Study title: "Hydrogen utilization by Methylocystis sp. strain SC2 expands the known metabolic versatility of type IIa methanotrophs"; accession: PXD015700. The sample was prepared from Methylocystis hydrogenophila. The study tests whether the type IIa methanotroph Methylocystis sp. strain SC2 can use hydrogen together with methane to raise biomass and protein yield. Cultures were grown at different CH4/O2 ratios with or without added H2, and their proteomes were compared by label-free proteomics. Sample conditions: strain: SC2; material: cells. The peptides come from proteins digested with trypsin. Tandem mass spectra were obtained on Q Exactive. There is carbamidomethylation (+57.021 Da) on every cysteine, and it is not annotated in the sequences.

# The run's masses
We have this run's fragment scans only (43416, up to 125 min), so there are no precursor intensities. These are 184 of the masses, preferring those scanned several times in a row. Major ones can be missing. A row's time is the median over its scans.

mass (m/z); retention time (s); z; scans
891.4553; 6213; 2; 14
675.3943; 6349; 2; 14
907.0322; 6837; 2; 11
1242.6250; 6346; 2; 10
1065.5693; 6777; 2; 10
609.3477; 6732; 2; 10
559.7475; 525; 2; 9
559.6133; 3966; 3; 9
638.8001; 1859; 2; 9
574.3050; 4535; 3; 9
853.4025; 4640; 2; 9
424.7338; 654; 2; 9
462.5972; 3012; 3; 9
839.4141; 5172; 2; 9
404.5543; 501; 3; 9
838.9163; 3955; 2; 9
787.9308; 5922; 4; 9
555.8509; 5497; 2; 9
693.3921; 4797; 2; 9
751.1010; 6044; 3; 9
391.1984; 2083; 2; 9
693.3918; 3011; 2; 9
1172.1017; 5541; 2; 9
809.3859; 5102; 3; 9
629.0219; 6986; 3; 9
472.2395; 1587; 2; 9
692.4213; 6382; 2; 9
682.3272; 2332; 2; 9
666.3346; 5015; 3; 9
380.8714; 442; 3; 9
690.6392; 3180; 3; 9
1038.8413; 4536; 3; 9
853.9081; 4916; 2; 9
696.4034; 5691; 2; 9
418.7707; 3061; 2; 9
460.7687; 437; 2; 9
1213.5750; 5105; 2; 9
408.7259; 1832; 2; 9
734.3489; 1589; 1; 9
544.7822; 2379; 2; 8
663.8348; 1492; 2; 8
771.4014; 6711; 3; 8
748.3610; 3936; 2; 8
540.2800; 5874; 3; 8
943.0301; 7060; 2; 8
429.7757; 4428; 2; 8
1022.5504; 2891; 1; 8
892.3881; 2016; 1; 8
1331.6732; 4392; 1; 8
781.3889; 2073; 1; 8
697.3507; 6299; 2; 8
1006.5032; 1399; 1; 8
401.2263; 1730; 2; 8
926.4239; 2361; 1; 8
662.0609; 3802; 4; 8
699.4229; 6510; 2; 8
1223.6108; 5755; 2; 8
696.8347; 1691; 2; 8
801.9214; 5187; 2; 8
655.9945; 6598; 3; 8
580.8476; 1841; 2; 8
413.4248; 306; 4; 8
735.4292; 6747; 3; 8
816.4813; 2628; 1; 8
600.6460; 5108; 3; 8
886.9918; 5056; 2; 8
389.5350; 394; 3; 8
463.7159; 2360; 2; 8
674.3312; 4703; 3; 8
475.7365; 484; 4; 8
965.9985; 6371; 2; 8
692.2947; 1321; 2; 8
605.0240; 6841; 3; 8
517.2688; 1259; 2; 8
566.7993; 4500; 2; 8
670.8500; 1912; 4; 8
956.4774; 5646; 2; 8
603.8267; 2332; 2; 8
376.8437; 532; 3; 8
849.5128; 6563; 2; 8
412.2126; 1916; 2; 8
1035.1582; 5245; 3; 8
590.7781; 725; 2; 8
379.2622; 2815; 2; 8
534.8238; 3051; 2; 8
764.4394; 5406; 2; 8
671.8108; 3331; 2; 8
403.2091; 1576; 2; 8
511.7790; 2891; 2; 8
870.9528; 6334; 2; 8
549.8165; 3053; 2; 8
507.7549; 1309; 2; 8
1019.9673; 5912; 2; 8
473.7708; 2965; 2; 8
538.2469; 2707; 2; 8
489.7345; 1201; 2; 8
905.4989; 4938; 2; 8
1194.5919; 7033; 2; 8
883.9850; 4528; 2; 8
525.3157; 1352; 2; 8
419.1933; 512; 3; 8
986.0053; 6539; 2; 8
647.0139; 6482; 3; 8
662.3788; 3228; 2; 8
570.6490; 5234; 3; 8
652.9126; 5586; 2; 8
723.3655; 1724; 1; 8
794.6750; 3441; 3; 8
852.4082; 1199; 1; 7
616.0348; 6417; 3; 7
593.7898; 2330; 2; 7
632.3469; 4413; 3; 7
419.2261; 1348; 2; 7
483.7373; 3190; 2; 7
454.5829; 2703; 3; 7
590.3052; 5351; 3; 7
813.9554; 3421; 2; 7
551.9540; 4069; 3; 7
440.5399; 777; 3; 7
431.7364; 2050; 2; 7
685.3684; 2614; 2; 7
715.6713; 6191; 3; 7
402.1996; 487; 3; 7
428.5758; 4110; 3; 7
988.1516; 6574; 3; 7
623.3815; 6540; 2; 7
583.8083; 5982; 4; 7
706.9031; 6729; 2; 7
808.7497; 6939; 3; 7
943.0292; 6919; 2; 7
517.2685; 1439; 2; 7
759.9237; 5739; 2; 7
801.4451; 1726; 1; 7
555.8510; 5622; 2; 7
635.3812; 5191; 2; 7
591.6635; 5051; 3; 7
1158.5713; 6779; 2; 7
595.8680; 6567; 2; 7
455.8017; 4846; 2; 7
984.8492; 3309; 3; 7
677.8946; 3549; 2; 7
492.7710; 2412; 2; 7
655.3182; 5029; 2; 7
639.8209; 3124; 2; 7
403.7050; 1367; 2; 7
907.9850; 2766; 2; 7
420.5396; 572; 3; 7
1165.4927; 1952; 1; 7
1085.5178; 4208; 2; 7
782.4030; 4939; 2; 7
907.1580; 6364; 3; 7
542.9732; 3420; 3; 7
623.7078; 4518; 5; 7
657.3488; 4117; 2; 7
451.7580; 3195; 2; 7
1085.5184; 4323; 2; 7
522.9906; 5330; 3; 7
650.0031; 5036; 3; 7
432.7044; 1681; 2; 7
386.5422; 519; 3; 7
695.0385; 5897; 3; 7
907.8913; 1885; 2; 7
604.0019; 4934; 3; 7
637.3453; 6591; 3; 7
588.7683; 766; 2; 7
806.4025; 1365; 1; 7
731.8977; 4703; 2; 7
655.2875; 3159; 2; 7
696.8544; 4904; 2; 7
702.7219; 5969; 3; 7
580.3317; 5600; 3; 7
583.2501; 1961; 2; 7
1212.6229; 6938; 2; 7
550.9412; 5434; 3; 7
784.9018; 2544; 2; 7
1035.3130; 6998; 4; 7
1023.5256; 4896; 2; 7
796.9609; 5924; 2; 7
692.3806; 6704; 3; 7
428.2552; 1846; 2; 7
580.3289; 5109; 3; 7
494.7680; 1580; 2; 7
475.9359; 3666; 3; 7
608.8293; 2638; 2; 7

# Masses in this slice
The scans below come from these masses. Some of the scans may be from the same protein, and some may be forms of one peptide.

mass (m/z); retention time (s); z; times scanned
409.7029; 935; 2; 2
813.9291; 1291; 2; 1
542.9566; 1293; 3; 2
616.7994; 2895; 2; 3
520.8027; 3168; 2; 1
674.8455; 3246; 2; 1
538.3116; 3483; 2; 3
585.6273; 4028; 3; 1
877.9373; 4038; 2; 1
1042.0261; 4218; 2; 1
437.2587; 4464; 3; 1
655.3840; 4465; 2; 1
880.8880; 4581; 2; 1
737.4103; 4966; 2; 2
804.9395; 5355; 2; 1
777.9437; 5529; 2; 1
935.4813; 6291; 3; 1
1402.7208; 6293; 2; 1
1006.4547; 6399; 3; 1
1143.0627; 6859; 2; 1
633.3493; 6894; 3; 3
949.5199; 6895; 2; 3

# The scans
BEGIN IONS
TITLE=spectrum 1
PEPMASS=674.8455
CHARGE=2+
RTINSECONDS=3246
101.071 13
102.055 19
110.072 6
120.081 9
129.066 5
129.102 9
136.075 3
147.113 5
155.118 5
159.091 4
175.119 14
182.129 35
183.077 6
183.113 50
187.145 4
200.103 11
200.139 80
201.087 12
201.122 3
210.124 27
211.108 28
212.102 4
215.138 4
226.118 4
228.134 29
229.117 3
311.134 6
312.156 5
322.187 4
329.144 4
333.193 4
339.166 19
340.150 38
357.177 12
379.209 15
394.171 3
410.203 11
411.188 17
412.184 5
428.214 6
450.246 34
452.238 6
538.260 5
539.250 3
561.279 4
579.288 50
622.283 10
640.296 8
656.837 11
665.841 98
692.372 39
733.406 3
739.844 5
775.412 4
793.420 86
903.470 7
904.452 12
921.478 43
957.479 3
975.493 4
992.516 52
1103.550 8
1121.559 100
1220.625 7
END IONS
Ion assignments: y1+ +R at 175.119, y2+ +F at 322.187, y3+ +G at 379.209, y4+ +A at 450.246, y5+ +E at 579.288, y6+ +I at 692.372, y7+ +T at 793.420, y8+ +Q at 921.478, y9+ +A at 992.516, y10+ +E at 1121.559, y10++ at 561.279, y11+ +V at 1220.625, b2+ +QV at 228.134, b3+ +E at 357.177, b4+ +A at 428.214, y7-H2O+ at 775.412, y8-H2O+ at 903.470, y8-NH3+ at 904.452, y8-H2O++ at 452.238, y9-NH3+ at 975.493, y10-H2O+ at 1103.550, b2-H2O+ at 210.124, b2-NH3+ at 211.108, b3-H2O+ at 339.166, b3-NH3+ at 340.150, b4-H2O+ at 410.203, b4-NH3+ at 411.188, b5-H2O+ at 538.260, b5-NH3+ at 539.250, b6-NH3+ at 640.296, a1+ at 101.071, a2+ at 200.139, precursor-H2O++ at 665.841, internal AG at 129.066, internal EA-H2O at 183.077, internal TI-CO at 187.145, internal AQ at 200.103, internal EA at 201.087, internal VE-CO at 201.122, internal TI at 215.138, internal VE at 229.117, internal EAQ-H2O at 311.134, internal EAQ at 329.144, E immonium at 102.055, F immonium at 120.081
Matches:
- QVEAQTIEAGFR (99%)
Source protein: TonB-dependent receptor (EHO51_09020, A0A3G8M4G4, Methylocystis rosea)

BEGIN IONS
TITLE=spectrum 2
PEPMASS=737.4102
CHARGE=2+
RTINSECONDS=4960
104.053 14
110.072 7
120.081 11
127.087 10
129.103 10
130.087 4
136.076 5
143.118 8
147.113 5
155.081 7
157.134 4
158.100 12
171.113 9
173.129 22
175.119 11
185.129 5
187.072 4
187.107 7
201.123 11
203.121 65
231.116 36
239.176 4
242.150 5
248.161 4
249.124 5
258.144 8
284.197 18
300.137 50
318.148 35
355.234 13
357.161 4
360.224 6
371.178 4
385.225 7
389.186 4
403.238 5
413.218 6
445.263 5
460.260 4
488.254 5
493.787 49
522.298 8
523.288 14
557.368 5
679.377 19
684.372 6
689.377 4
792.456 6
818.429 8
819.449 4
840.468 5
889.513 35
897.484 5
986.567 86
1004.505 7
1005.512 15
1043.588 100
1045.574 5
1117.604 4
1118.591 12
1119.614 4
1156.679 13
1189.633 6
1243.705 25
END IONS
Ion assignments: y1+ +K at 147.113, y4+ +GGV at 360.224, y5+ +Y at 523.288, y7+ +GV at 679.377, y8+ +L at 792.456, y9+ +P at 889.513, y9++ at 445.263, y10+ +P at 986.567, y10++ at 493.787, y11+ +G at 1043.588, y11++ at 522.298, y12+ +I at 1156.679, y13+ +S at 1243.705, b2+ +MV at 231.116, b3+ +S at 318.148, b5+ +IG at 488.254, y1-H2O+ at 129.103, y1-NH3+ at 130.087, b3-H2O+ at 300.137, b4-H2O+ at 413.218, a2+ at 203.121, a5+ at 460.260, internal GP-CO at 127.087, internal IG-CO at 143.118, internal GP at 155.081, internal IG at 171.113, internal SI-CO at 173.129, internal VS at 187.107, internal SI at 201.123, internal SIG at 258.144, M immonium at 104.053, Y immonium at 136.076
Matches:
- MVSIGPPLGVYGGVK (99%)
Source protein: TonB-dependent receptor (EHO51_09020, A0A3G8M4G4, Methylocystis rosea)

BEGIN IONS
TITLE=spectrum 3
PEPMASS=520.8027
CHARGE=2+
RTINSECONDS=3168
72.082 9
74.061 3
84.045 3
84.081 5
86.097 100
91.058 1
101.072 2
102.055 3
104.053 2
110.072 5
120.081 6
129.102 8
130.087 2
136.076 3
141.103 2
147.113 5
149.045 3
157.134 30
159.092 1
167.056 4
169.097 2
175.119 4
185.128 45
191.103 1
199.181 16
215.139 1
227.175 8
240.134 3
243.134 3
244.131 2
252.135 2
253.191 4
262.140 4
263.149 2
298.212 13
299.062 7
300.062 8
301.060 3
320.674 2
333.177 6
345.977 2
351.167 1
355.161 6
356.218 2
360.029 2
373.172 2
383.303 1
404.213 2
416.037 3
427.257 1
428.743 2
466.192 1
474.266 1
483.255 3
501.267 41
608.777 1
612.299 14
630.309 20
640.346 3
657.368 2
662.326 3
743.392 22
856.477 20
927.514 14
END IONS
Ion assignments: y1+ +K at 147.113, y2+ +D at 262.140, y3+ +A at 333.177, y4+ +A at 404.213, y5+ +P at 501.267, y6+ +E at 630.309, y7+ +I at 743.392, y8+ +L at 856.477, y8++ at 428.743, y9+ +A at 927.514, b2+ +IA at 185.128, b3+ +L at 298.212, y1-H2O+ at 129.102, y1-NH3+ at 130.087, y2-H2O+ at 244.131, y5-H2O+ at 483.255, y6-H2O+ at 612.299, a2+ at 157.134, internal PA-CO at 141.103, internal PA at 169.097, internal LI-CO at 199.181, internal IE-CO at 215.139, internal LI at 227.175, internal PAA at 240.134, internal IE at 243.134, internal PAAD at 355.161, internal LIE at 356.218, internal ALIE at 427.257, E-H2O immonium at 84.045, K-NH3 immonium at 84.081, L/I immonium at 86.097, E immonium at 102.055
Matches:
- IALIEPAADK (99%)
Source protein: LuxR family transcriptional regulator (EHO51_07715, A0A3G8M3Q5, Methylocystis rosea)

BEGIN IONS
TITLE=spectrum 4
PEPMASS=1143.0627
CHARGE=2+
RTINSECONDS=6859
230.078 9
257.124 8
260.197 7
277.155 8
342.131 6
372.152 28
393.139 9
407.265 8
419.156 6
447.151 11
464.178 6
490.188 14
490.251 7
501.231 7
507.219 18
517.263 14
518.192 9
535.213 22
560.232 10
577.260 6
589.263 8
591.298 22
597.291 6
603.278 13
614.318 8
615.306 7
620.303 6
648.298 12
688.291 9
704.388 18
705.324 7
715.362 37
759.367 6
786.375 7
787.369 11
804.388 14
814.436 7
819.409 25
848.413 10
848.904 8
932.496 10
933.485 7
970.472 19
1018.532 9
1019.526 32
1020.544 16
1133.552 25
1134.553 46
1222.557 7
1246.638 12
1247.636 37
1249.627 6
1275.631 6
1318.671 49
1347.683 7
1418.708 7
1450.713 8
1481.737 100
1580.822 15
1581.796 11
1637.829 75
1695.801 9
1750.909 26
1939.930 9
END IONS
Ion assignments: y2+ +LK at 260.197, y4+ +DD at 490.251, y5+ +T at 591.298, y6+ +L at 704.388, y7+ +D at 819.409, y8+ +L at 932.496, y9+ +S at 1019.526, y10+ +D at 1134.553, y11+ +L at 1247.636, y12+ +A at 1318.671, y13+ +Y at 1481.737, y15+ +GV at 1637.829, y16+ +L at 1750.909, b3+ +AAN at 257.124, b4+ +D at 372.152, b5+ +Y at 535.213, b6+ +L at 648.298, b7+ +G at 705.324, b8+ +V at 804.388, b5-NH3+ at 518.192, b7-NH3+ at 688.291, b8-H2O+ at 786.375, b8-NH3+ at 787.369, b11-H2O+ at 1133.552, a5+ at 507.219, a6+ at 620.303, internal ND at 230.078, internal YL at 277.155, internal NDY at 393.139, internal ANDY at 464.178
Matches:
- AANDYLGVYALDSLDLTDDLK (99%)
Source protein: TonB-dependent receptor (EHO51_09020, A0A3G8M4G4, Methylocystis rosea)

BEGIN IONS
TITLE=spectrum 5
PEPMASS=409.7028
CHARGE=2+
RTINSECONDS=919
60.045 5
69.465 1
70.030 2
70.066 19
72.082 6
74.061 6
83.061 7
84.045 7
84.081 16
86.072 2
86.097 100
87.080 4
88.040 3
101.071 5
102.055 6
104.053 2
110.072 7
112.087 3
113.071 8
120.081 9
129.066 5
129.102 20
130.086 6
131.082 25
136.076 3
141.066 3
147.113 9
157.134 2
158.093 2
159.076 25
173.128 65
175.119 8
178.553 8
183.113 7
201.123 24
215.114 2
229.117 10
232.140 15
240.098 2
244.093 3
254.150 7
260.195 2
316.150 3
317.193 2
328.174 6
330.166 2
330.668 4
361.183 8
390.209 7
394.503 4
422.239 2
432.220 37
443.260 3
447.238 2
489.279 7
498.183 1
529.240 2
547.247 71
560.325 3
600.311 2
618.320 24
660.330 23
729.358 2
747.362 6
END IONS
Ion assignments: y1+ +R at 175.119, y2+ +G at 232.140, y3+ +E at 361.183, y4+ +A at 432.220, y5+ +D at 547.247, y6+ +L at 660.330, y6++ at 330.668, y7+ +S at 747.362, b2+ +AS at 159.076, y1-NH3+ at 158.093, y2-NH3+ at 215.114, y5-H2O+ at 529.240, y7-H2O+ at 729.358, b2-H2O+ at 141.066, b3-H2O+ at 254.150, a2+ at 131.082, internal SL-CO at 173.128, internal SL-H2O at 183.113, internal SL at 201.123, internal LD at 229.117, internal SLD at 316.150, S immonium at 60.045, E-H2O immonium at 84.045, L/I immonium at 86.097, D immonium at 88.040, E immonium at 102.055, R-NH3 immonium at 112.087
Matches:
- ASLDAEGR (99%)
Source protein: Tryptophan synthase alpha chain (trpA, A0ABX6ELJ0, Methylocystis rosea)

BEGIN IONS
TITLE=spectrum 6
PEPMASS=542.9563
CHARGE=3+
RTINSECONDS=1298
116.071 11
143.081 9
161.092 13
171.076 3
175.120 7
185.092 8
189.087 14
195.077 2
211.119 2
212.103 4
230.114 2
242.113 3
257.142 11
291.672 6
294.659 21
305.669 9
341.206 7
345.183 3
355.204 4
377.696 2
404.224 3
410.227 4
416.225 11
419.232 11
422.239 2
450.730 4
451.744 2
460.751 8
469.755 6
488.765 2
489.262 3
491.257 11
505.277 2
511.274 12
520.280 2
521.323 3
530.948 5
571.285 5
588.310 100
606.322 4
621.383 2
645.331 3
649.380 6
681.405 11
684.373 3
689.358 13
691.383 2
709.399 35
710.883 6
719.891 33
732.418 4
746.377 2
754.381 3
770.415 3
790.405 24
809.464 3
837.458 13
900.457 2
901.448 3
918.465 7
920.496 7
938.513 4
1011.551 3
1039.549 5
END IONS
Ion assignments: y1+ +R at 175.120, y3+ +TQ at 404.224, y4+ +S at 491.257, y5+ +P at 588.310, y5++ at 294.659, y6+ +T at 689.358, y6++ at 345.183, y7+ +T at 790.405, y8+ +Q at 918.465, y11++ +PPV at 606.322, y12++ +R at 684.373, y13++ +A at 719.891, y14++ +T at 770.415, b2+ +ST at 189.087, b4+ +AR at 416.225, b5++ +P at 257.142, b6++ +P at 305.669, b7+ +V at 709.399, b7++ at 355.204, b8+ +Q at 837.458, b8++ at 419.232, b9+ +T at 938.513, b9++ at 469.755, b10+ +T at 1039.549, b10++ at 520.280, y5-NH3+ at 571.285, y8-H2O+ at 900.457, y8-H2O++ at 450.730, y13-H2O++ at 710.883, b2-H2O+ at 171.076, b3-H2O+ at 242.113, b7-H2O+ at 691.383, b8-H2O++ at 410.227, b9-H2O+ at 920.496, b9-H2O++ at 460.751, b10-H2O++ at 511.274, a2+ at 161.092, a7+ at 681.405, a8+ at 809.464, internal PS at 185.092, internal QT-H2O at 212.103, internal QT at 230.114, internal PPVQ at 422.239
Matches:
- STARPPVQTTPSTQR (99%)
Source protein: TonB-dependent receptor (EHO51_09020, A0A3G8M4G4, Methylocystis rosea)

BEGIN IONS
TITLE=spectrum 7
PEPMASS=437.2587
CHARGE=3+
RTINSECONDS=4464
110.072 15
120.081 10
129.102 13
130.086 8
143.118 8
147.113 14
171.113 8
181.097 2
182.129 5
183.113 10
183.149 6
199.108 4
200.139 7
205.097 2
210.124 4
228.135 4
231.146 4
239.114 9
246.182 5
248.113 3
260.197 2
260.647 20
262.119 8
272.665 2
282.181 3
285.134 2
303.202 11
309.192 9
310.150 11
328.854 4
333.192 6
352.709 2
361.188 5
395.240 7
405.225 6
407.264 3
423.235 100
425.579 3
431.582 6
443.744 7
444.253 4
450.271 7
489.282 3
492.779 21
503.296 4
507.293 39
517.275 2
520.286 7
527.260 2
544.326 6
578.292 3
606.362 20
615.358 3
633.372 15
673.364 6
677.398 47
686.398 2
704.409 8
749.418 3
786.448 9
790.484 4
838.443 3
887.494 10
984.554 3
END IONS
Ion assignments: y1+ +K at 147.113, y2+ +V at 246.182, y3+ +G at 303.202, y4+ +F at 450.271, y5+ +G at 507.293, y6+ +V at 606.362, y7+ +A at 677.398, y8+ +I at 790.484, b2+ +HT at 239.114, b3+ +A at 310.150, b4+ +L at 423.235, b5+ +P at 520.286, b5++ at 260.647, b6+ +I at 633.372, b7+ +A at 704.409, b7++ at 352.709, y1-H2O+ at 129.102, y1-NH3+ at 130.086, b4-H2O+ at 405.225, b6-H2O+ at 615.358, b7-H2O+ at 686.398, a4+ at 395.240, precursor-NH3+++ at 431.582, internal AV-CO at 143.118, internal AV at 171.113, internal GF at 205.097, internal AVG at 228.135, internal GFG at 262.119, internal ALP at 282.181, internal VGFG at 361.188, H immonium at 110.072, F immonium at 120.081
Matches:
- HTALPIAVGFGVK (99%)
Source protein: Tryptophan synthase alpha chain (trpA, A0ABX6ELJ0, Methylocystis rosea)

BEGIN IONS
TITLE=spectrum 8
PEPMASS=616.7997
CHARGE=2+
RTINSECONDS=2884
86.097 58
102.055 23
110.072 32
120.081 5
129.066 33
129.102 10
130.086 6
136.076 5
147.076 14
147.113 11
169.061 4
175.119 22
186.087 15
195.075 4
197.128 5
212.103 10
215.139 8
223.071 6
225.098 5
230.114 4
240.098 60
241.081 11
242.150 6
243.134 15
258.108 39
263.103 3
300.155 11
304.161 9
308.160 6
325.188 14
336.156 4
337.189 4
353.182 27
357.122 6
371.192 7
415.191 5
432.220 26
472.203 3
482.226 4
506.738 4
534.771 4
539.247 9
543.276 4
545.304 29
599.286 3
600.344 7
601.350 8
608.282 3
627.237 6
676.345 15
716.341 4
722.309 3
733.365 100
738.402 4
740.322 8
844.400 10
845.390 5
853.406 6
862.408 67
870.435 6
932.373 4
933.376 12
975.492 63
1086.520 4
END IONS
Ion assignments: y1+ +R at 175.119, y2+ +E at 304.161, y3+ +Q at 432.220, y4+ +I at 545.304, y5+ +M at 676.345, y6+ +G at 733.365, y7+ +E at 862.408, y8+ +L at 975.492, b2+ +EQ at 258.108, b3+ +L at 371.192, y3-NH3+ at 415.191, y6-NH3+ at 716.341, y7-H2O+ at 844.400, y7-NH3+ at 845.390, y9-NH3+ at 1086.520, y9-H2O++ at 543.276, b2-H2O+ at 240.098, b2-NH3+ at 241.081, b3-H2O+ at 353.182, b4-H2O+ at 482.226, b5-H2O+ at 539.247, a1+ at 102.055, a2+ at 230.114, precursor-NH3++ at 608.282, internal LE-CO at 215.139, internal QL at 242.150, internal LE at 243.134, internal LEG at 300.155, L/I immonium at 86.097
Matches:
- EQLEGMIQER (99%)
Source protein: CsbD family protein (EHO51_16570, A0A3G8M8H1, Methylocystis rosea)

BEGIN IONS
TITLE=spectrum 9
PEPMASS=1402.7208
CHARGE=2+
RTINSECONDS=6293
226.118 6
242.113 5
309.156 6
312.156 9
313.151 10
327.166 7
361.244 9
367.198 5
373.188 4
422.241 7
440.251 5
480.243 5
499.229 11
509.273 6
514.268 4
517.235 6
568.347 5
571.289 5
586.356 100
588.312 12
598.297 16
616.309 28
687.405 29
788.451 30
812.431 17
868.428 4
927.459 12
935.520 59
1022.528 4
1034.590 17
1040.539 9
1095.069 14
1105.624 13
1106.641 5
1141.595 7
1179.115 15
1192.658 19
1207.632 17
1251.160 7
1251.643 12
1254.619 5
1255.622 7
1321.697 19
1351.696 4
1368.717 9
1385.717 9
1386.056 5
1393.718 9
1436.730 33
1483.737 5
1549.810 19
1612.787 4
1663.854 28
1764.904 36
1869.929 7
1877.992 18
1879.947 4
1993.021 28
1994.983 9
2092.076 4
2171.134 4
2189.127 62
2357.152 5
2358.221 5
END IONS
Ion assignments: y3+ +TIK at 361.244, y5+ +PQ at 586.356, y6+ +T at 687.405, y7+ +T at 788.451, y8+ +F at 935.520, y9+ +V at 1034.590, y10+ +A at 1105.624, y11+ +S at 1192.658, y12+ +E at 1321.697, y13+ +D at 1436.730, y14+ +L at 1549.810, y15+ +N at 1663.854, y16+ +T at 1764.904, y17+ +L at 1877.992, y18+ +D at 1993.021, y19+ +V at 2092.076, y20+ +P at 2189.127, y20++ at 1095.069, y22++ +PA at 1179.115, y23++ +G at 1207.632, b7+ at 616.309, b9+ +PV at 812.431, b10+ +D at 927.459, b11+ +L at 1040.539, b12+ +T at 1141.595, b13+ +N at 1255.622, b14+ +L at 1368.717, b15+ +D at 1483.737, b16+ +E at 1612.787, b19+ +SAV at 1869.929, y5-H2O+ at 568.347, y20-H2O+ at 2171.134, b4-H2O+ at 373.188, b7-H2O+ at 598.297, b11-H2O+ at 1022.528, b14-NH3+ at 1351.696, a7+ at 588.312, precursor-H2O++ at 1393.718, internal PQ at 226.118, internal SGP at 242.113, internal TPQ-H2O at 309.156, internal PVD at 312.156, internal SGPA at 313.151, internal TPQ at 327.166, internal PQTI at 440.251, internal PAPVD at 480.243
Matches:
- FGVSGPAPVDLTNLDESAVFTTPQTIK (99%)
Source protein: TonB-dependent receptor (EHO51_09020, A0A3G8M4G4, Methylocystis rosea)

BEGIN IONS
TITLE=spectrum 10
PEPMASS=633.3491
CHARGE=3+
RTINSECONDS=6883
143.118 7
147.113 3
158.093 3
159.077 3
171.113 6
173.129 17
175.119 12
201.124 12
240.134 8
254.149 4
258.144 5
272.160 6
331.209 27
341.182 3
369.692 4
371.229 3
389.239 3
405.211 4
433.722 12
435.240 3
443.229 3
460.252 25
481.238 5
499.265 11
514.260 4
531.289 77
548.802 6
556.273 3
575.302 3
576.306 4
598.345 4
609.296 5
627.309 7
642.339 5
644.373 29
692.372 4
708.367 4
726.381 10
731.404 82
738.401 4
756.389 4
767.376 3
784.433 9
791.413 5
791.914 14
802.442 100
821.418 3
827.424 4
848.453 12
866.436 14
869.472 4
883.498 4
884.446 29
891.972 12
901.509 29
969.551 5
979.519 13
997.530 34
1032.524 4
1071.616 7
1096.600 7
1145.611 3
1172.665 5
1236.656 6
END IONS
Ion assignments: y1+ +R at 175.119, y3+ +GV at 331.209, y4+ +E at 460.252, y5+ +A at 531.289, y6+ +I at 644.373, y7+ +S at 731.404, y8+ +A at 802.442, y9+ +V at 901.509, y11+ +GL at 1071.616, y12+ +T at 1172.665, b7+ at 556.273, b8+ +A at 627.309, b9+ +V at 726.381, b10+ +T at 827.424, b11+ +G at 884.446, b12+ +L at 997.530, b13+ +V at 1096.600, y1-NH3+ at 158.093, y4-NH3+ at 443.229, y5-NH3+ at 514.260, y8-H2O+ at 784.433, y9-H2O+ at 883.498, b6-H2O+ at 481.238, b8-H2O+ at 609.296, b9-H2O+ at 708.367, b11-H2O+ at 866.436, b12-H2O+ at 979.519, b15-H2O+ at 1236.656, internal AV-CO at 143.118, internal TG at 159.077, internal AV at 171.113, internal VT-CO at 173.129, internal VT at 201.124, internal VTG-H2O at 240.134, internal AVT-H2O at 254.149, internal VTG at 258.144, internal AVT at 272.160, internal VTGL at 371.229
Matches:
- AGPSSVGAVTGLVASIAEGVR (99%)
Source protein: Tryptophan synthase alpha chain (trpA, A0ABX6ELJ0, Methylocystis rosea)

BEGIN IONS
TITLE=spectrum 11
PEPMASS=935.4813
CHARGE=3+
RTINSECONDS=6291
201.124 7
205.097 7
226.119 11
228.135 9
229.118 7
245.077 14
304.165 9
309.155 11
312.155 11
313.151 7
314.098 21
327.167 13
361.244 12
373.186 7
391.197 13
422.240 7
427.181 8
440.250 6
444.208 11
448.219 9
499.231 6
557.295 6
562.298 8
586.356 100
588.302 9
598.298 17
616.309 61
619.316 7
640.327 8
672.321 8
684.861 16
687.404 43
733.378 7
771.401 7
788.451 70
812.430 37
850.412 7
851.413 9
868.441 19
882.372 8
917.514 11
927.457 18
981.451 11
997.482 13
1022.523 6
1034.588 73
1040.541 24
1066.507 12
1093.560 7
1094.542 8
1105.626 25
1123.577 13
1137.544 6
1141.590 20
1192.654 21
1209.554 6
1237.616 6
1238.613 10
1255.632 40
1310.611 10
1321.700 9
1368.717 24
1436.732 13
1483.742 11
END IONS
The same neutral mass as scan 9, in a different charge state and at about the same time. Recurring here: that scan's y5+, y6+, y7+, y9+, y10+, y11+, y12+ and y13+.
Ion assignments: y3+ +TIK at 361.244, y5+ +PQ at 586.356, y6+ +T at 687.404, y7+ +T at 788.451, y9+ +VF at 1034.588, y10+ +A at 1105.626, y11+ +S at 1192.654, y12+ +E at 1321.700, y13+ +D at 1436.732, b2+ +FG at 205.097, b3+ +V at 304.165, b4+ +S at 391.197, b5+ +G at 448.219, b7+ +PA at 616.309, b9+ +PV at 812.430, b10+ +D at 927.457, b11+ +L at 1040.541, b12+ +T at 1141.590, b13+ +N at 1255.632, b14+ +L at 1368.717, b15+ +D at 1483.742, y8-H2O+ at 917.514, b4-H2O+ at 373.186, b7-H2O+ at 598.298, b11-H2O+ at 1022.523, b12-H2O+ at 1123.577, b13-H2O+ at 1237.616, b13-NH3+ at 1238.613, internal DL-CO at 201.124, internal PQ at 226.119, internal NL at 228.135, internal DL at 229.118, internal DE at 245.077, internal TPQ-H2O at 309.155, internal PVD at 312.155, internal SGPA at 313.151, internal TPQ at 327.167, internal PQTI at 440.250, internal DLTN at 444.208, internal PVDLTN at 640.327
Matches:
- FGVSGPAPVDLTNLDESAVFTTPQTIK (99%)
Source protein: TonB-dependent receptor (EHO51_09020, A0A3G8M4G4, Methylocystis rosea)

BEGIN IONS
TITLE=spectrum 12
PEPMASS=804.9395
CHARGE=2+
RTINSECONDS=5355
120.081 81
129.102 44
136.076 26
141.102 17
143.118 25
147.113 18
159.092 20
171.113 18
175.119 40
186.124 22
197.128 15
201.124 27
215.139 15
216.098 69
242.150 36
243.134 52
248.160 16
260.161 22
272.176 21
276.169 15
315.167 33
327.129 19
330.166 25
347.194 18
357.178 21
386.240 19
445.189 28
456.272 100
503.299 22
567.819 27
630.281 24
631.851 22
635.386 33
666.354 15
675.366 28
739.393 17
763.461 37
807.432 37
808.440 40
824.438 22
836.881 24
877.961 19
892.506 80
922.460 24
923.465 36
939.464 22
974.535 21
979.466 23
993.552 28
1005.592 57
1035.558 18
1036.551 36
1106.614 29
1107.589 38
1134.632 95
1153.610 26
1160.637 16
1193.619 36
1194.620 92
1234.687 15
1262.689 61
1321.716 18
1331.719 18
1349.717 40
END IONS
Ion assignments: y2+ +QL at 260.161, y3+ +S at 347.194, y10+ at 1153.610, b3+ +LWR at 456.272, b6+ +PPL at 763.461, b7+ +E at 892.506, b8+ +L at 1005.592, b8++ at 503.299, b9+ +E at 1134.632, b9++ at 567.819, b10+ +Q at 1262.689, b10++ at 631.851, b11+ +S at 1349.717, b11++ at 675.366, b12++ +Q at 739.393, y2-H2O+ at 242.150, y2-NH3+ at 243.134, y3-NH3+ at 330.166, b11-H2O+ at 1331.719, b11-H2O++ at 666.354, a2+ at 272.176, W immonium at 159.092
Matches:
- LWRPPLELEQSQL (99%)
Source protein: LuxR family transcriptional regulator (EHO51_07715, A0A3G8M3Q5, Methylocystis rosea)

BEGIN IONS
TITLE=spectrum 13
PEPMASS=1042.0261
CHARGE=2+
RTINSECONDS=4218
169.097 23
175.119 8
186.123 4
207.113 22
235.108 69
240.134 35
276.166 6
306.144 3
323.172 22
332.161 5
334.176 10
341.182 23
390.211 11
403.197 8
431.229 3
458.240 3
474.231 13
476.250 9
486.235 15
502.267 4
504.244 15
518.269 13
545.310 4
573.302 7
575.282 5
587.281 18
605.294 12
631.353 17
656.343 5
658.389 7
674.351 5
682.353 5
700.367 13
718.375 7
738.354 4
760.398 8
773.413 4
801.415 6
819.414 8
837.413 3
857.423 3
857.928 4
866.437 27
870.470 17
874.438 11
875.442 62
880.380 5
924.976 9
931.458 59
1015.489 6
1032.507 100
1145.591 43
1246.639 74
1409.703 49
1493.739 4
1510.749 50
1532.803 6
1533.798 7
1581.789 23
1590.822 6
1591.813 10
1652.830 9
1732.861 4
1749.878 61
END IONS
Ion assignments: y1+ +R at 175.119, y2+ +T at 276.166, y3+ +N at 390.211, y4+ +Q at 518.269, y5+ +L at 631.353, y6+ +E at 760.398, y7+ +N at 874.438, y8+ +G at 931.458, y9+ +T at 1032.507, y10+ +I at 1145.591, y11+ +T at 1246.639, y12+ +Y at 1409.703, y13+ +T at 1510.749, y14+ +A at 1581.789, y15+ +A at 1652.830, y16+ +P at 1749.878, y16++ at 875.442, y17++ +V at 924.976, b2+ +YA at 235.108, b3+ +V at 334.176, b4+ +P at 431.229, b5+ +A at 502.267, b6+ +A at 573.302, b7+ +T at 674.351, b8+ +Y at 837.413, y9-NH3+ at 1015.489, y16-NH3+ at 1732.861, y16-H2O++ at 866.437, b7-H2O+ at 656.343, a2+ at 207.113, a6+ at 545.310, internal PA at 169.097, internal PAA at 240.134, internal PAAT at 341.182, internal PAATY at 504.244, internal PAATYT at 605.294
Matches:
- YAVPAATYTITGNELQNTR (99%)
Source protein: TonB-dependent receptor (EHO51_09020, A0A3G8M4G4, Methylocystis rosea)

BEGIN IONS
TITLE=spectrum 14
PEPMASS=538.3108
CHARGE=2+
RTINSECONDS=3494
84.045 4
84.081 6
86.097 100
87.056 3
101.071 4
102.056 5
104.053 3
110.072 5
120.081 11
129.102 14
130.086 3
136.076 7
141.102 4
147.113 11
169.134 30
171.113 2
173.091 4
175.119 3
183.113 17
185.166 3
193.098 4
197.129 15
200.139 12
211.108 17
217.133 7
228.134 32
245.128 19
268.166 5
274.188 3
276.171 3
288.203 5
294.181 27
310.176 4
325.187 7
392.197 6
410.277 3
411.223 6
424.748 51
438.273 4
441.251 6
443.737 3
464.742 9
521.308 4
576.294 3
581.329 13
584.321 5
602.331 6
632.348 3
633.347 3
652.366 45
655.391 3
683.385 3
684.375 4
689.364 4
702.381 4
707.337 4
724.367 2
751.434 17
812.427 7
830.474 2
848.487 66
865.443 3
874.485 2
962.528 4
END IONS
Ion assignments: y1+ +K at 147.113, y2+ +Y at 310.176, y3+ +T at 411.223, y5+ +GL at 581.329, y6+ +A at 652.366, y7+ +V at 751.434, y8+ +P at 848.487, y8++ at 424.748, y9+ +N at 962.528, b2+ +IN at 228.134, b3+ +P at 325.187, y1-H2O+ at 129.102, y1-NH3+ at 130.086, y8-H2O+ at 830.474, b2-NH3+ at 211.108, a2+ at 200.139, internal PV-CO at 169.134, internal VA at 171.113, internal PV at 197.129, internal PVA at 268.166, internal PVAGL at 438.273, K-NH3 immonium at 84.081, L/I immonium at 86.097, N immonium at 87.056, Y immonium at 136.076
Matches:
- INPVAGLTYK (99%)
Source protein: TonB-dependent receptor (EHO51_09020, A0A3G8M4G4, Methylocystis rosea)

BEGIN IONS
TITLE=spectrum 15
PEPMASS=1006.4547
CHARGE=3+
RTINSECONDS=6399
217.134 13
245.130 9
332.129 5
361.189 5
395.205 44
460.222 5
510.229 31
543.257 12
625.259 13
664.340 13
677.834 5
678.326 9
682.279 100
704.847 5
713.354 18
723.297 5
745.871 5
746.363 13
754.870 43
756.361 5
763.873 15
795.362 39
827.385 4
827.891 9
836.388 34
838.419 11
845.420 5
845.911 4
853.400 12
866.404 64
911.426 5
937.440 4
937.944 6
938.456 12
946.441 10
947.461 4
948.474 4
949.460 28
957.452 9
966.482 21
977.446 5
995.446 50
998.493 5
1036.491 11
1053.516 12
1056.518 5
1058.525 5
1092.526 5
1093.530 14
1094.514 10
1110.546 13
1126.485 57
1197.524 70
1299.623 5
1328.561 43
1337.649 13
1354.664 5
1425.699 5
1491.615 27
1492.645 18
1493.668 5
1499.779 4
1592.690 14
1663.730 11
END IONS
Ion assignments: y3+ +GYR at 395.205, y4+ +D at 510.229, y5+ +D at 625.259, y6+ +G at 682.279, y7+ +L at 795.362, y8+ +A at 866.404, y9+ +E at 995.446, y10+ +M at 1126.485, y11+ +A at 1197.524, y12+ +M at 1328.561, y13+ +Y at 1491.615, y14+ +T at 1592.690, y15+ +A at 1663.730, b8+ at 853.400, b9+ +I at 966.482, b10+ +S at 1053.516, b11+ +G at 1110.546, b13+ +PF at 1354.664, b13++ at 677.834, b14+ +A at 1425.699, b14++ at 713.354, b15++ +T at 763.873, b16++ +Y at 845.420, b18++ +MA at 946.441, y9-H2O+ at 977.446, b7-NH3+ at 723.297, b8-NH3+ at 836.388, b9-H2O+ at 948.474, b9-NH3+ at 949.460, b10-NH3+ at 1036.491, b11-H2O+ at 1092.526, b11-NH3+ at 1093.530, b13-NH3+ at 1337.649, b14-NH3++ at 704.847, b15-H2O++ at 754.870, b18-H2O++ at 937.440, b18-NH3++ at 937.944, internal PF-CO at 217.134, internal PF at 245.130, internal AME at 332.129
Matches:
- QASMQHGLISGPFATYMAMEALGDDGYR (99%)
Source protein: TonB-dependent receptor (EHO51_09020, A0A3G8M4G4, Methylocystis rosea)

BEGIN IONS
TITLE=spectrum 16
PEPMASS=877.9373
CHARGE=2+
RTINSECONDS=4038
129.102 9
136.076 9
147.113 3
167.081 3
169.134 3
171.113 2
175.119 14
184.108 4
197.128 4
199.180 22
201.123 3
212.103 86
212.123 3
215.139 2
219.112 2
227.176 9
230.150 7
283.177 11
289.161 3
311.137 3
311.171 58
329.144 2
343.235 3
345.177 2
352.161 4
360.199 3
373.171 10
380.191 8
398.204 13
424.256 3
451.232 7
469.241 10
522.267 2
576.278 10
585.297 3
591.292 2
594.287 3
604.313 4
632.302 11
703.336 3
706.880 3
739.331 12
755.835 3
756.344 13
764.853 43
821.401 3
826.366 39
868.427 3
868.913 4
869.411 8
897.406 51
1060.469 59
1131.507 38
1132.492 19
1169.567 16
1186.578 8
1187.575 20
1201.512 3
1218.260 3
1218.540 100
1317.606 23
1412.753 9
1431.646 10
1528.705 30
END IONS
Ion assignments: y1+ +R at 175.119, y2+ +N at 289.161, y3+ +A at 360.199, y5+ +SE at 576.278, y6+ +Y at 739.331, y7+ +S at 826.366, y8+ +A at 897.406, y9+ +Y at 1060.469, y10+ +A at 1131.507, y11+ +S at 1218.540, y12+ +V at 1317.606, y13+ +N at 1431.646, y14+ +P at 1528.705, y14++ at 764.853, y15++ +L at 821.401, b2+ +IL at 227.176, y11-NH3+ at 1201.512, y14-NH3++ at 756.344, a2+ at 199.180, internal PN-CO at 184.108, internal PN at 212.103, internal PNV at 311.171, internal PNVS at 398.204, internal LPNV at 424.256, internal PNVSA at 469.241, internal PNVSAY at 632.302, Y immonium at 136.076
Matches:
- ILPNVSAYASYSEANR (99%)
Source protein: TonB-dependent receptor (EHO51_09020, A0A3G8M4G4, Methylocystis rosea)

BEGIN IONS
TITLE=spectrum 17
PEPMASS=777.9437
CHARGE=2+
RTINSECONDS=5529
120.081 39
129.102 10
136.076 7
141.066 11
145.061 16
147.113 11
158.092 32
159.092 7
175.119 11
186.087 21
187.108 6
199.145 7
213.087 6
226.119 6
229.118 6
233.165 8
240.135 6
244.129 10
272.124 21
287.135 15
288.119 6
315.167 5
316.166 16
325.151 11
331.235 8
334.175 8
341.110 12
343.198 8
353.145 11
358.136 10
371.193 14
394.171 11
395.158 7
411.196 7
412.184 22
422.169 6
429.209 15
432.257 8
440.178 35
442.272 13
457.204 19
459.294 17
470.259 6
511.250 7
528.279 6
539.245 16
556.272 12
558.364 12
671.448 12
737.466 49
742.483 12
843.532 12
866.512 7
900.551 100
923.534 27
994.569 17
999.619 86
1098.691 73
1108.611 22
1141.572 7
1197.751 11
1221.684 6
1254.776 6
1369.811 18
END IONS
Ion assignments: y1+ +K at 147.113, y3+ +AL at 331.235, y4+ +Q at 459.294, y5+ +V at 558.364, y6+ +L at 671.448, y7+ +A at 742.483, y8+ +T at 843.532, y9+ +G at 900.551, y10+ +V at 999.619, y11+ +V at 1098.691, y12+ +V at 1197.751, y13+ +G at 1254.776, y14+ +D at 1369.811, b2+ +NA at 186.087, b4+ +DG at 358.136, b5+ +V at 457.204, b6+ +V at 556.272, y1-H2O+ at 129.102, y4-NH3+ at 442.272, b4-NH3+ at 341.110, b5-NH3+ at 440.178, b6-NH3+ at 539.245, a2+ at 158.092, a5+ at 429.209, a6+ at 528.279, internal VV at 199.145, internal DGV at 272.124, internal GTAL at 343.198, internal DGVV at 371.193
Matches:
- NADGVVVGTALVQALK (99%)
Source protein: Tryptophan synthase alpha chain (trpA, A0ABX6ELJ0, Methylocystis rosea)

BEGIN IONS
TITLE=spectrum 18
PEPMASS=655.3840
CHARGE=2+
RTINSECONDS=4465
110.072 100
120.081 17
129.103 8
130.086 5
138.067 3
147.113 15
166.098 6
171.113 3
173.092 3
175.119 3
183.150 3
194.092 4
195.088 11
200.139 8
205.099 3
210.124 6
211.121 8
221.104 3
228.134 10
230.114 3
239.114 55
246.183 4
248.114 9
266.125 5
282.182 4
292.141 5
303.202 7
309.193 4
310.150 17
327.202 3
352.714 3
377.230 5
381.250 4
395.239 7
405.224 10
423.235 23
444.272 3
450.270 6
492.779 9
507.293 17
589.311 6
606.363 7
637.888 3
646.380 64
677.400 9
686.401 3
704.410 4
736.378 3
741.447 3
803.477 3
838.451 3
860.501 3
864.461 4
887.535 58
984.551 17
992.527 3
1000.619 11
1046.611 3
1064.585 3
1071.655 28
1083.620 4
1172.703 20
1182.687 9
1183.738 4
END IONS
Same neutral mass as scan 7, at another charge and at about the same time. Shared peaks include that scan's b7+, y1+, y2+, y3+, y4+, y5+, y6+ and y7+.
Ion assignments: y1+ +K at 147.113, y2+ +V at 246.183, y3+ +G at 303.202, y4+ +F at 450.270, y5+ +G at 507.293, y6+ +V at 606.363, y7+ +A at 677.400, y9+ +PI at 887.535, y9++ at 444.272, y10+ +L at 1000.619, y11+ +A at 1071.655, y12+ +T at 1172.703, b2+ +HT at 239.114, b3+ +A at 310.150, b4+ +L at 423.235, b7+ +PIA at 704.410, b8+ +V at 803.477, b9+ +G at 860.501, b11+ +FG at 1064.585, y1-H2O+ at 129.103, y1-NH3+ at 130.086, b2-H2O+ at 221.104, b3-H2O+ at 292.141, b4-H2O+ at 405.224, b7-H2O+ at 686.401, a2+ at 211.121, a4+ at 395.239, precursor-H2O++ at 646.380, internal AV at 171.113, internal TA at 173.092, internal GF at 205.099, internal AVG at 228.134, internal ALP at 282.182, internal PIAV at 381.250, H immonium at 110.072, F immonium at 120.081
Matches:
- HTALPIAVGFGVK (99%)
Source protein: Tryptophan synthase alpha chain (trpA, A0ABX6ELJ0, Methylocystis rosea)

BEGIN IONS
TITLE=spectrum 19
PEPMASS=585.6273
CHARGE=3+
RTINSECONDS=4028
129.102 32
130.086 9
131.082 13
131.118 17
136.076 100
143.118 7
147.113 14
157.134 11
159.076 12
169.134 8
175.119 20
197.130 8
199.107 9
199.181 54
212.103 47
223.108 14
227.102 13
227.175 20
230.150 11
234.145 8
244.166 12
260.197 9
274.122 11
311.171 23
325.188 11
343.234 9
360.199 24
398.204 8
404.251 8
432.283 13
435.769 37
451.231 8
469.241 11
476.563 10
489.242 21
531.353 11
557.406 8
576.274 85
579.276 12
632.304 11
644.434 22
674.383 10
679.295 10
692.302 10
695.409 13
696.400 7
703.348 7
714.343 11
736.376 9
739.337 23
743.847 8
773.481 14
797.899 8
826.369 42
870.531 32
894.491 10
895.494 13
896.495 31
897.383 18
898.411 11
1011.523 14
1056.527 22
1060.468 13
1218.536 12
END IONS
Same neutral mass as scan 16, at another charge and at about the same time. The peaks in common include scan 16's b2+, y1+, y3+, y5+, y6+, y7+, y9+ and y11+.
Ion assignments: y1+ +R at 175.119, y3+ +AN at 360.199, y4+ +E at 489.242, y5+ +S at 576.274, y6+ +Y at 739.337, y7+ +S at 826.369, y9+ +YA at 1060.468, y11+ +SA at 1218.536, b2+ +IL at 227.175, b7+ at 695.409, a2+ at 199.181, internal PNV at 311.171, internal LPN at 325.188, internal PNVS at 398.204, internal PNVSA at 469.241, internal PNVSAY at 632.304, Y immonium at 136.076
Matches:
- ILPNVSAYASYSEANR (99%)
Source protein: TonB-dependent receptor (EHO51_09020, A0A3G8M4G4, Methylocystis rosea)

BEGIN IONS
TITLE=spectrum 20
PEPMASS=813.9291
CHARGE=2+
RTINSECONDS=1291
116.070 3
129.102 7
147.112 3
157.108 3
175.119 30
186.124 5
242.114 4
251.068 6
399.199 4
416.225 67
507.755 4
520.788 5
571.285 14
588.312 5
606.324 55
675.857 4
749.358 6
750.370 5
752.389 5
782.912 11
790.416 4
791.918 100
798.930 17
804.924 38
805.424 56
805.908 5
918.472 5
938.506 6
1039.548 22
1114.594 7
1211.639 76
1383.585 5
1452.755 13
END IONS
The same neutral mass as scan 6, at another charge and at about the same time. Shared peaks include scan 6's b4+, b9+, b10+, y1+, y5+, y7+, y8+ and y11++.
Ion assignments: y1+ +R at 175.119, y5+ at 588.312, y7+ +TT at 790.416, y8+ +Q at 918.472, y10+ +PV at 1114.594, y11+ +P at 1211.639, y11++ at 606.324, b4+ at 416.225, b9+ at 938.506, b10+ +T at 1039.548, b14+ at 1452.755, y1-H2O+ at 157.108, y5-NH3+ at 571.285, y12-NH3++ at 675.857, b3-H2O+ at 242.114, b4-NH3+ at 399.199, precursor-H2O++ at 804.924, precursor-NH3++ at 805.424
Matches:
- STARPPVQTTPSTQR (99%)
Source protein: TonB-dependent receptor (EHO51_09020, A0A3G8M4G4, Methylocystis rosea)

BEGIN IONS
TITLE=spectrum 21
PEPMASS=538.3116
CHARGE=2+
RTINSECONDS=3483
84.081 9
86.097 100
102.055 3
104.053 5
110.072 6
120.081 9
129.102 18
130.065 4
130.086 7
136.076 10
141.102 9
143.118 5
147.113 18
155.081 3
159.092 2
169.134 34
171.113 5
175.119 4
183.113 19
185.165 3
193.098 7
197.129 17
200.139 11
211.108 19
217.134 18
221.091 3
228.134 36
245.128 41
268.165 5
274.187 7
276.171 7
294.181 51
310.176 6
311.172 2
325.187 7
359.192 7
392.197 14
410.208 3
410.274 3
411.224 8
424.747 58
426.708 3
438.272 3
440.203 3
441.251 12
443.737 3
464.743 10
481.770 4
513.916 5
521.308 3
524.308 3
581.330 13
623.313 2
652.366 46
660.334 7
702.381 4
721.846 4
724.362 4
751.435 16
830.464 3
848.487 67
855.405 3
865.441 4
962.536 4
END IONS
Same precursor as scan 14 and at about the same time. Recurring here: that scan's y2+, y3+, y5+, y6+, y7+, y8+, y8++ and y9+.
Ion assignments: y1+ +K at 147.113, y2+ +Y at 310.176, y3+ +T at 411.224, y4+ +L at 524.308, y5+ +G at 581.330, y6+ +A at 652.366, y7+ +V at 751.435, y8+ +P at 848.487, y8++ at 424.747, y9+ +N at 962.536, y9++ at 481.770, b2+ +IN at 228.134, b3+ +P at 325.187, y1-H2O+ at 129.102, y1-NH3+ at 130.086, b2-NH3+ at 211.108, a2+ at 200.139, internal VA-CO at 143.118, internal PV-CO at 169.134, internal VA at 171.113, internal PV at 197.129, internal PVA at 268.165, internal NPV at 311.172, internal PVAGL at 438.272, K-NH3 immonium at 84.081, L/I immonium at 86.097, Y immonium at 136.076
Matches:
- INPVAGLTYK (99%)
Source protein: TonB-dependent receptor (EHO51_09020, A0A3G8M4G4, Methylocystis rosea)

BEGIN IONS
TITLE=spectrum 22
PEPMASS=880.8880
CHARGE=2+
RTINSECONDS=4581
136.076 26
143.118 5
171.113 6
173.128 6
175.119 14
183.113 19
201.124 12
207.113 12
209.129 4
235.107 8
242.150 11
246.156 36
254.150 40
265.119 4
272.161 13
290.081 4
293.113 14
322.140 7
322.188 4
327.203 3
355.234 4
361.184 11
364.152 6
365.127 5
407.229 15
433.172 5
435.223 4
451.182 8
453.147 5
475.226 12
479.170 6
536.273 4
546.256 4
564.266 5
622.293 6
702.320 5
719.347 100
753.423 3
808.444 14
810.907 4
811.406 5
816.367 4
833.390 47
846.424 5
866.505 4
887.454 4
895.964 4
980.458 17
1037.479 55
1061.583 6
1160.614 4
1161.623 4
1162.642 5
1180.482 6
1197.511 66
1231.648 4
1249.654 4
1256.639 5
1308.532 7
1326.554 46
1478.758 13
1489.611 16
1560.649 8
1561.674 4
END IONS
Ion assignments: y1+ +R at 175.119, y2+ +A at 246.156, y3+ +D at 361.184, y4+ +N at 475.226, y5+ +F at 622.293, y6+ +P at 719.347, y7+ +N at 833.390, y8+ +F at 980.458, y9+ +G at 1037.479, y10+ +C at 1197.511, y11+ +E at 1326.554, y12+ +Y at 1489.611, y13+ +A at 1560.649, b2+ +LS at 201.124, b3+ +A at 272.161, b4+ +Y at 435.223, b5+ +E at 564.266, y6-NH3+ at 702.320, y7-NH3+ at 816.367, y10-NH3+ at 1180.482, y11-H2O+ at 1308.532, b2-H2O+ at 183.113, b3-H2O+ at 254.150, b5-H2O+ at 546.256, a2+ at 173.128, a4+ at 407.229, a5+ at 536.273, internal AY-CO at 207.113, internal AY at 235.107, internal YE-CO at 265.119, internal EC at 290.081, internal YE at 293.113, internal SAY at 322.140, internal AYE at 364.152, internal CGF at 365.127, internal SAYE at 451.182, internal YEC at 453.147, internal CGFN at 479.170, Y immonium at 136.076
Matches:
- LSAYECGFNPFNDAR (99%)
Source protein: NADH-quinone oxidoreductase subunit A (nuoA, A0A3G8M348, Methylocystis rosea)

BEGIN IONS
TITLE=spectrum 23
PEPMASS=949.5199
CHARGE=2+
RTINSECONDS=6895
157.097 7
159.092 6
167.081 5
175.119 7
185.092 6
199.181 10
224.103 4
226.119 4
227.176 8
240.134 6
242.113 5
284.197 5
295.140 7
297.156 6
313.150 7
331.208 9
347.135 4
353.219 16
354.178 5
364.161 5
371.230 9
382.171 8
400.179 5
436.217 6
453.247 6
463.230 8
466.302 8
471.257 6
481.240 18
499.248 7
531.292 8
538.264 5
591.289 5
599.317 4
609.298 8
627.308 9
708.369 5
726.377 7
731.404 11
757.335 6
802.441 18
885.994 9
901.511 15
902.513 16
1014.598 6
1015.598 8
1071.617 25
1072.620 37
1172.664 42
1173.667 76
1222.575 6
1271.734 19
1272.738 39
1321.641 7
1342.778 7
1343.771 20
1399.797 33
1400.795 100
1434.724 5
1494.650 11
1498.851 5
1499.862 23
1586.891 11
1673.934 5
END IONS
Same neutral mass as scan 10, at another charge and at about the same time. Recurring here: that scan's y1+, y3+, y5+, y7+, y8+, y9+, y11+ and y12+.
Ion assignments: y1+ +R at 175.119, y3+ +GV at 331.208, y5+ +AE at 531.292, y7+ +SI at 731.404, y8+ +A at 802.441, y9+ +V at 901.511, y10+ +L at 1014.598, y11+ +G at 1071.617, y12+ +T at 1172.664, y13+ +V at 1271.734, y14+ +A at 1342.778, y15+ +G at 1399.797, y16+ +V at 1498.851, b3+ +AGP at 226.119, b4+ +S at 313.150, b5+ +S at 400.179, b6+ +V at 499.248, b8+ +GA at 627.308, b9+ +V at 726.377, b4-H2O+ at 295.140, b5-H2O+ at 382.171, b6-H2O+ at 481.240, b7-H2O+ at 538.264, b8-H2O+ at 609.298, b9-H2O+ at 708.369, a6+ at 471.257, a8+ at 599.317, internal GPS-H2O at 224.103, internal GPS at 242.113, internal LVA at 284.197, internal VTGL at 371.230, y9+ isotope at 902.513
Matches:
- AGPSSVGAVTGLVASIAEGVR (99%)
Source protein: Tryptophan synthase alpha chain (trpA, A0ABX6ELJ0, Methylocystis rosea)

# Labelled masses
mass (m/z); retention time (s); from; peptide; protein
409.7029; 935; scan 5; ASLDAEGR; trpA
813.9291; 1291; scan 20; STARPPVQTTPSTQR; TonB-dependent receptor (A0A3G8M4G4)
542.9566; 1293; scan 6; STARPPVQTTPSTQR; TonB-dependent receptor (A0A3G8M4G4)
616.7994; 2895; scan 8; EQLEGMIQER; CsbD family protein (A0A3G8M8H1)
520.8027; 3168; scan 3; IALIEPAADK; LuxR family transcriptional regulator (A0A3G8M3Q5)
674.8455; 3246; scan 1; QVEAQTIEAGFR; TonB-dependent receptor (A0A3G8M4G4)
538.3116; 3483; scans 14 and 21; INPVAGLTYK; TonB-dependent receptor (A0A3G8M4G4)
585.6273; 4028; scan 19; ILPNVSAYASYSEANR; TonB-dependent receptor (A0A3G8M4G4)
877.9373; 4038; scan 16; ILPNVSAYASYSEANR; TonB-dependent receptor (A0A3G8M4G4)
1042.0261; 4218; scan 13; YAVPAATYTITGNELQNTR; TonB-dependent receptor (A0A3G8M4G4)
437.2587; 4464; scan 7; HTALPIAVGFGVK; trpA
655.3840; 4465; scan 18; HTALPIAVGFGVK; trpA
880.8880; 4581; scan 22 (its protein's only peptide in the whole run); LSAYECGFNPFNDAR; nuoA (rests on one peptide)
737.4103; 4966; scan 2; MVSIGPPLGVYGGVK; TonB-dependent receptor (A0A3G8M4G4)
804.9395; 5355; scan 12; LWRPPLELEQSQL; LuxR family transcriptional regulator (A0A3G8M3Q5)
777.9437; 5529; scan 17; NADGVVVGTALVQALK; trpA
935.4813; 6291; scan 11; FGVSGPAPVDLTNLDESAVFTTPQTIK; TonB-dependent receptor (A0A3G8M4G4)
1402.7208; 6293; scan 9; FGVSGPAPVDLTNLDESAVFTTPQTIK; TonB-dependent receptor (A0A3G8M4G4)
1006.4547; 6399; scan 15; QASMQHGLISGPFATYMAMEALGDDGYR; TonB-dependent receptor (A0A3G8M4G4)
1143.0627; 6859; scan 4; AANDYLGVYALDSLDLTDDLK; TonB-dependent receptor (A0A3G8M4G4)
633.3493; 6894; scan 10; AGPSSVGAVTGLVASIAEGVR; trpA
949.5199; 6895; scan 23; AGPSSVGAVTGLVASIAEGVR; trpA

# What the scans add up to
- Scans 1, 2, 4, 6, 9, 11, 13, 14, 15, 16, 19, 20 and 21: 9 peptides of TonB-dependent receptor (EHO51_09020, A0A3G8M4G4, Methylocystis rosea). These scans cover residues 38-52, 77-95, 215-242, 276-302, 452-472, 503-528, 558-569 and 782-796 of its 799 residues.
- Scans 3 and 12: 2 peptides of LuxR family transcriptional regulator (EHO51_07715, A0A3G8M3Q5, Methylocystis rosea). These scans cover residues 217-226 and 360-372 of its 372 residues.
- Scans 5, 7, 10, 17, 18 and 23: 4 peptides of Tryptophan synthase alpha chain (trpA, A0ABX6ELJ0, Methylocystis rosea). These scans cover residues 204-216 and 227-271 of its 288 residues.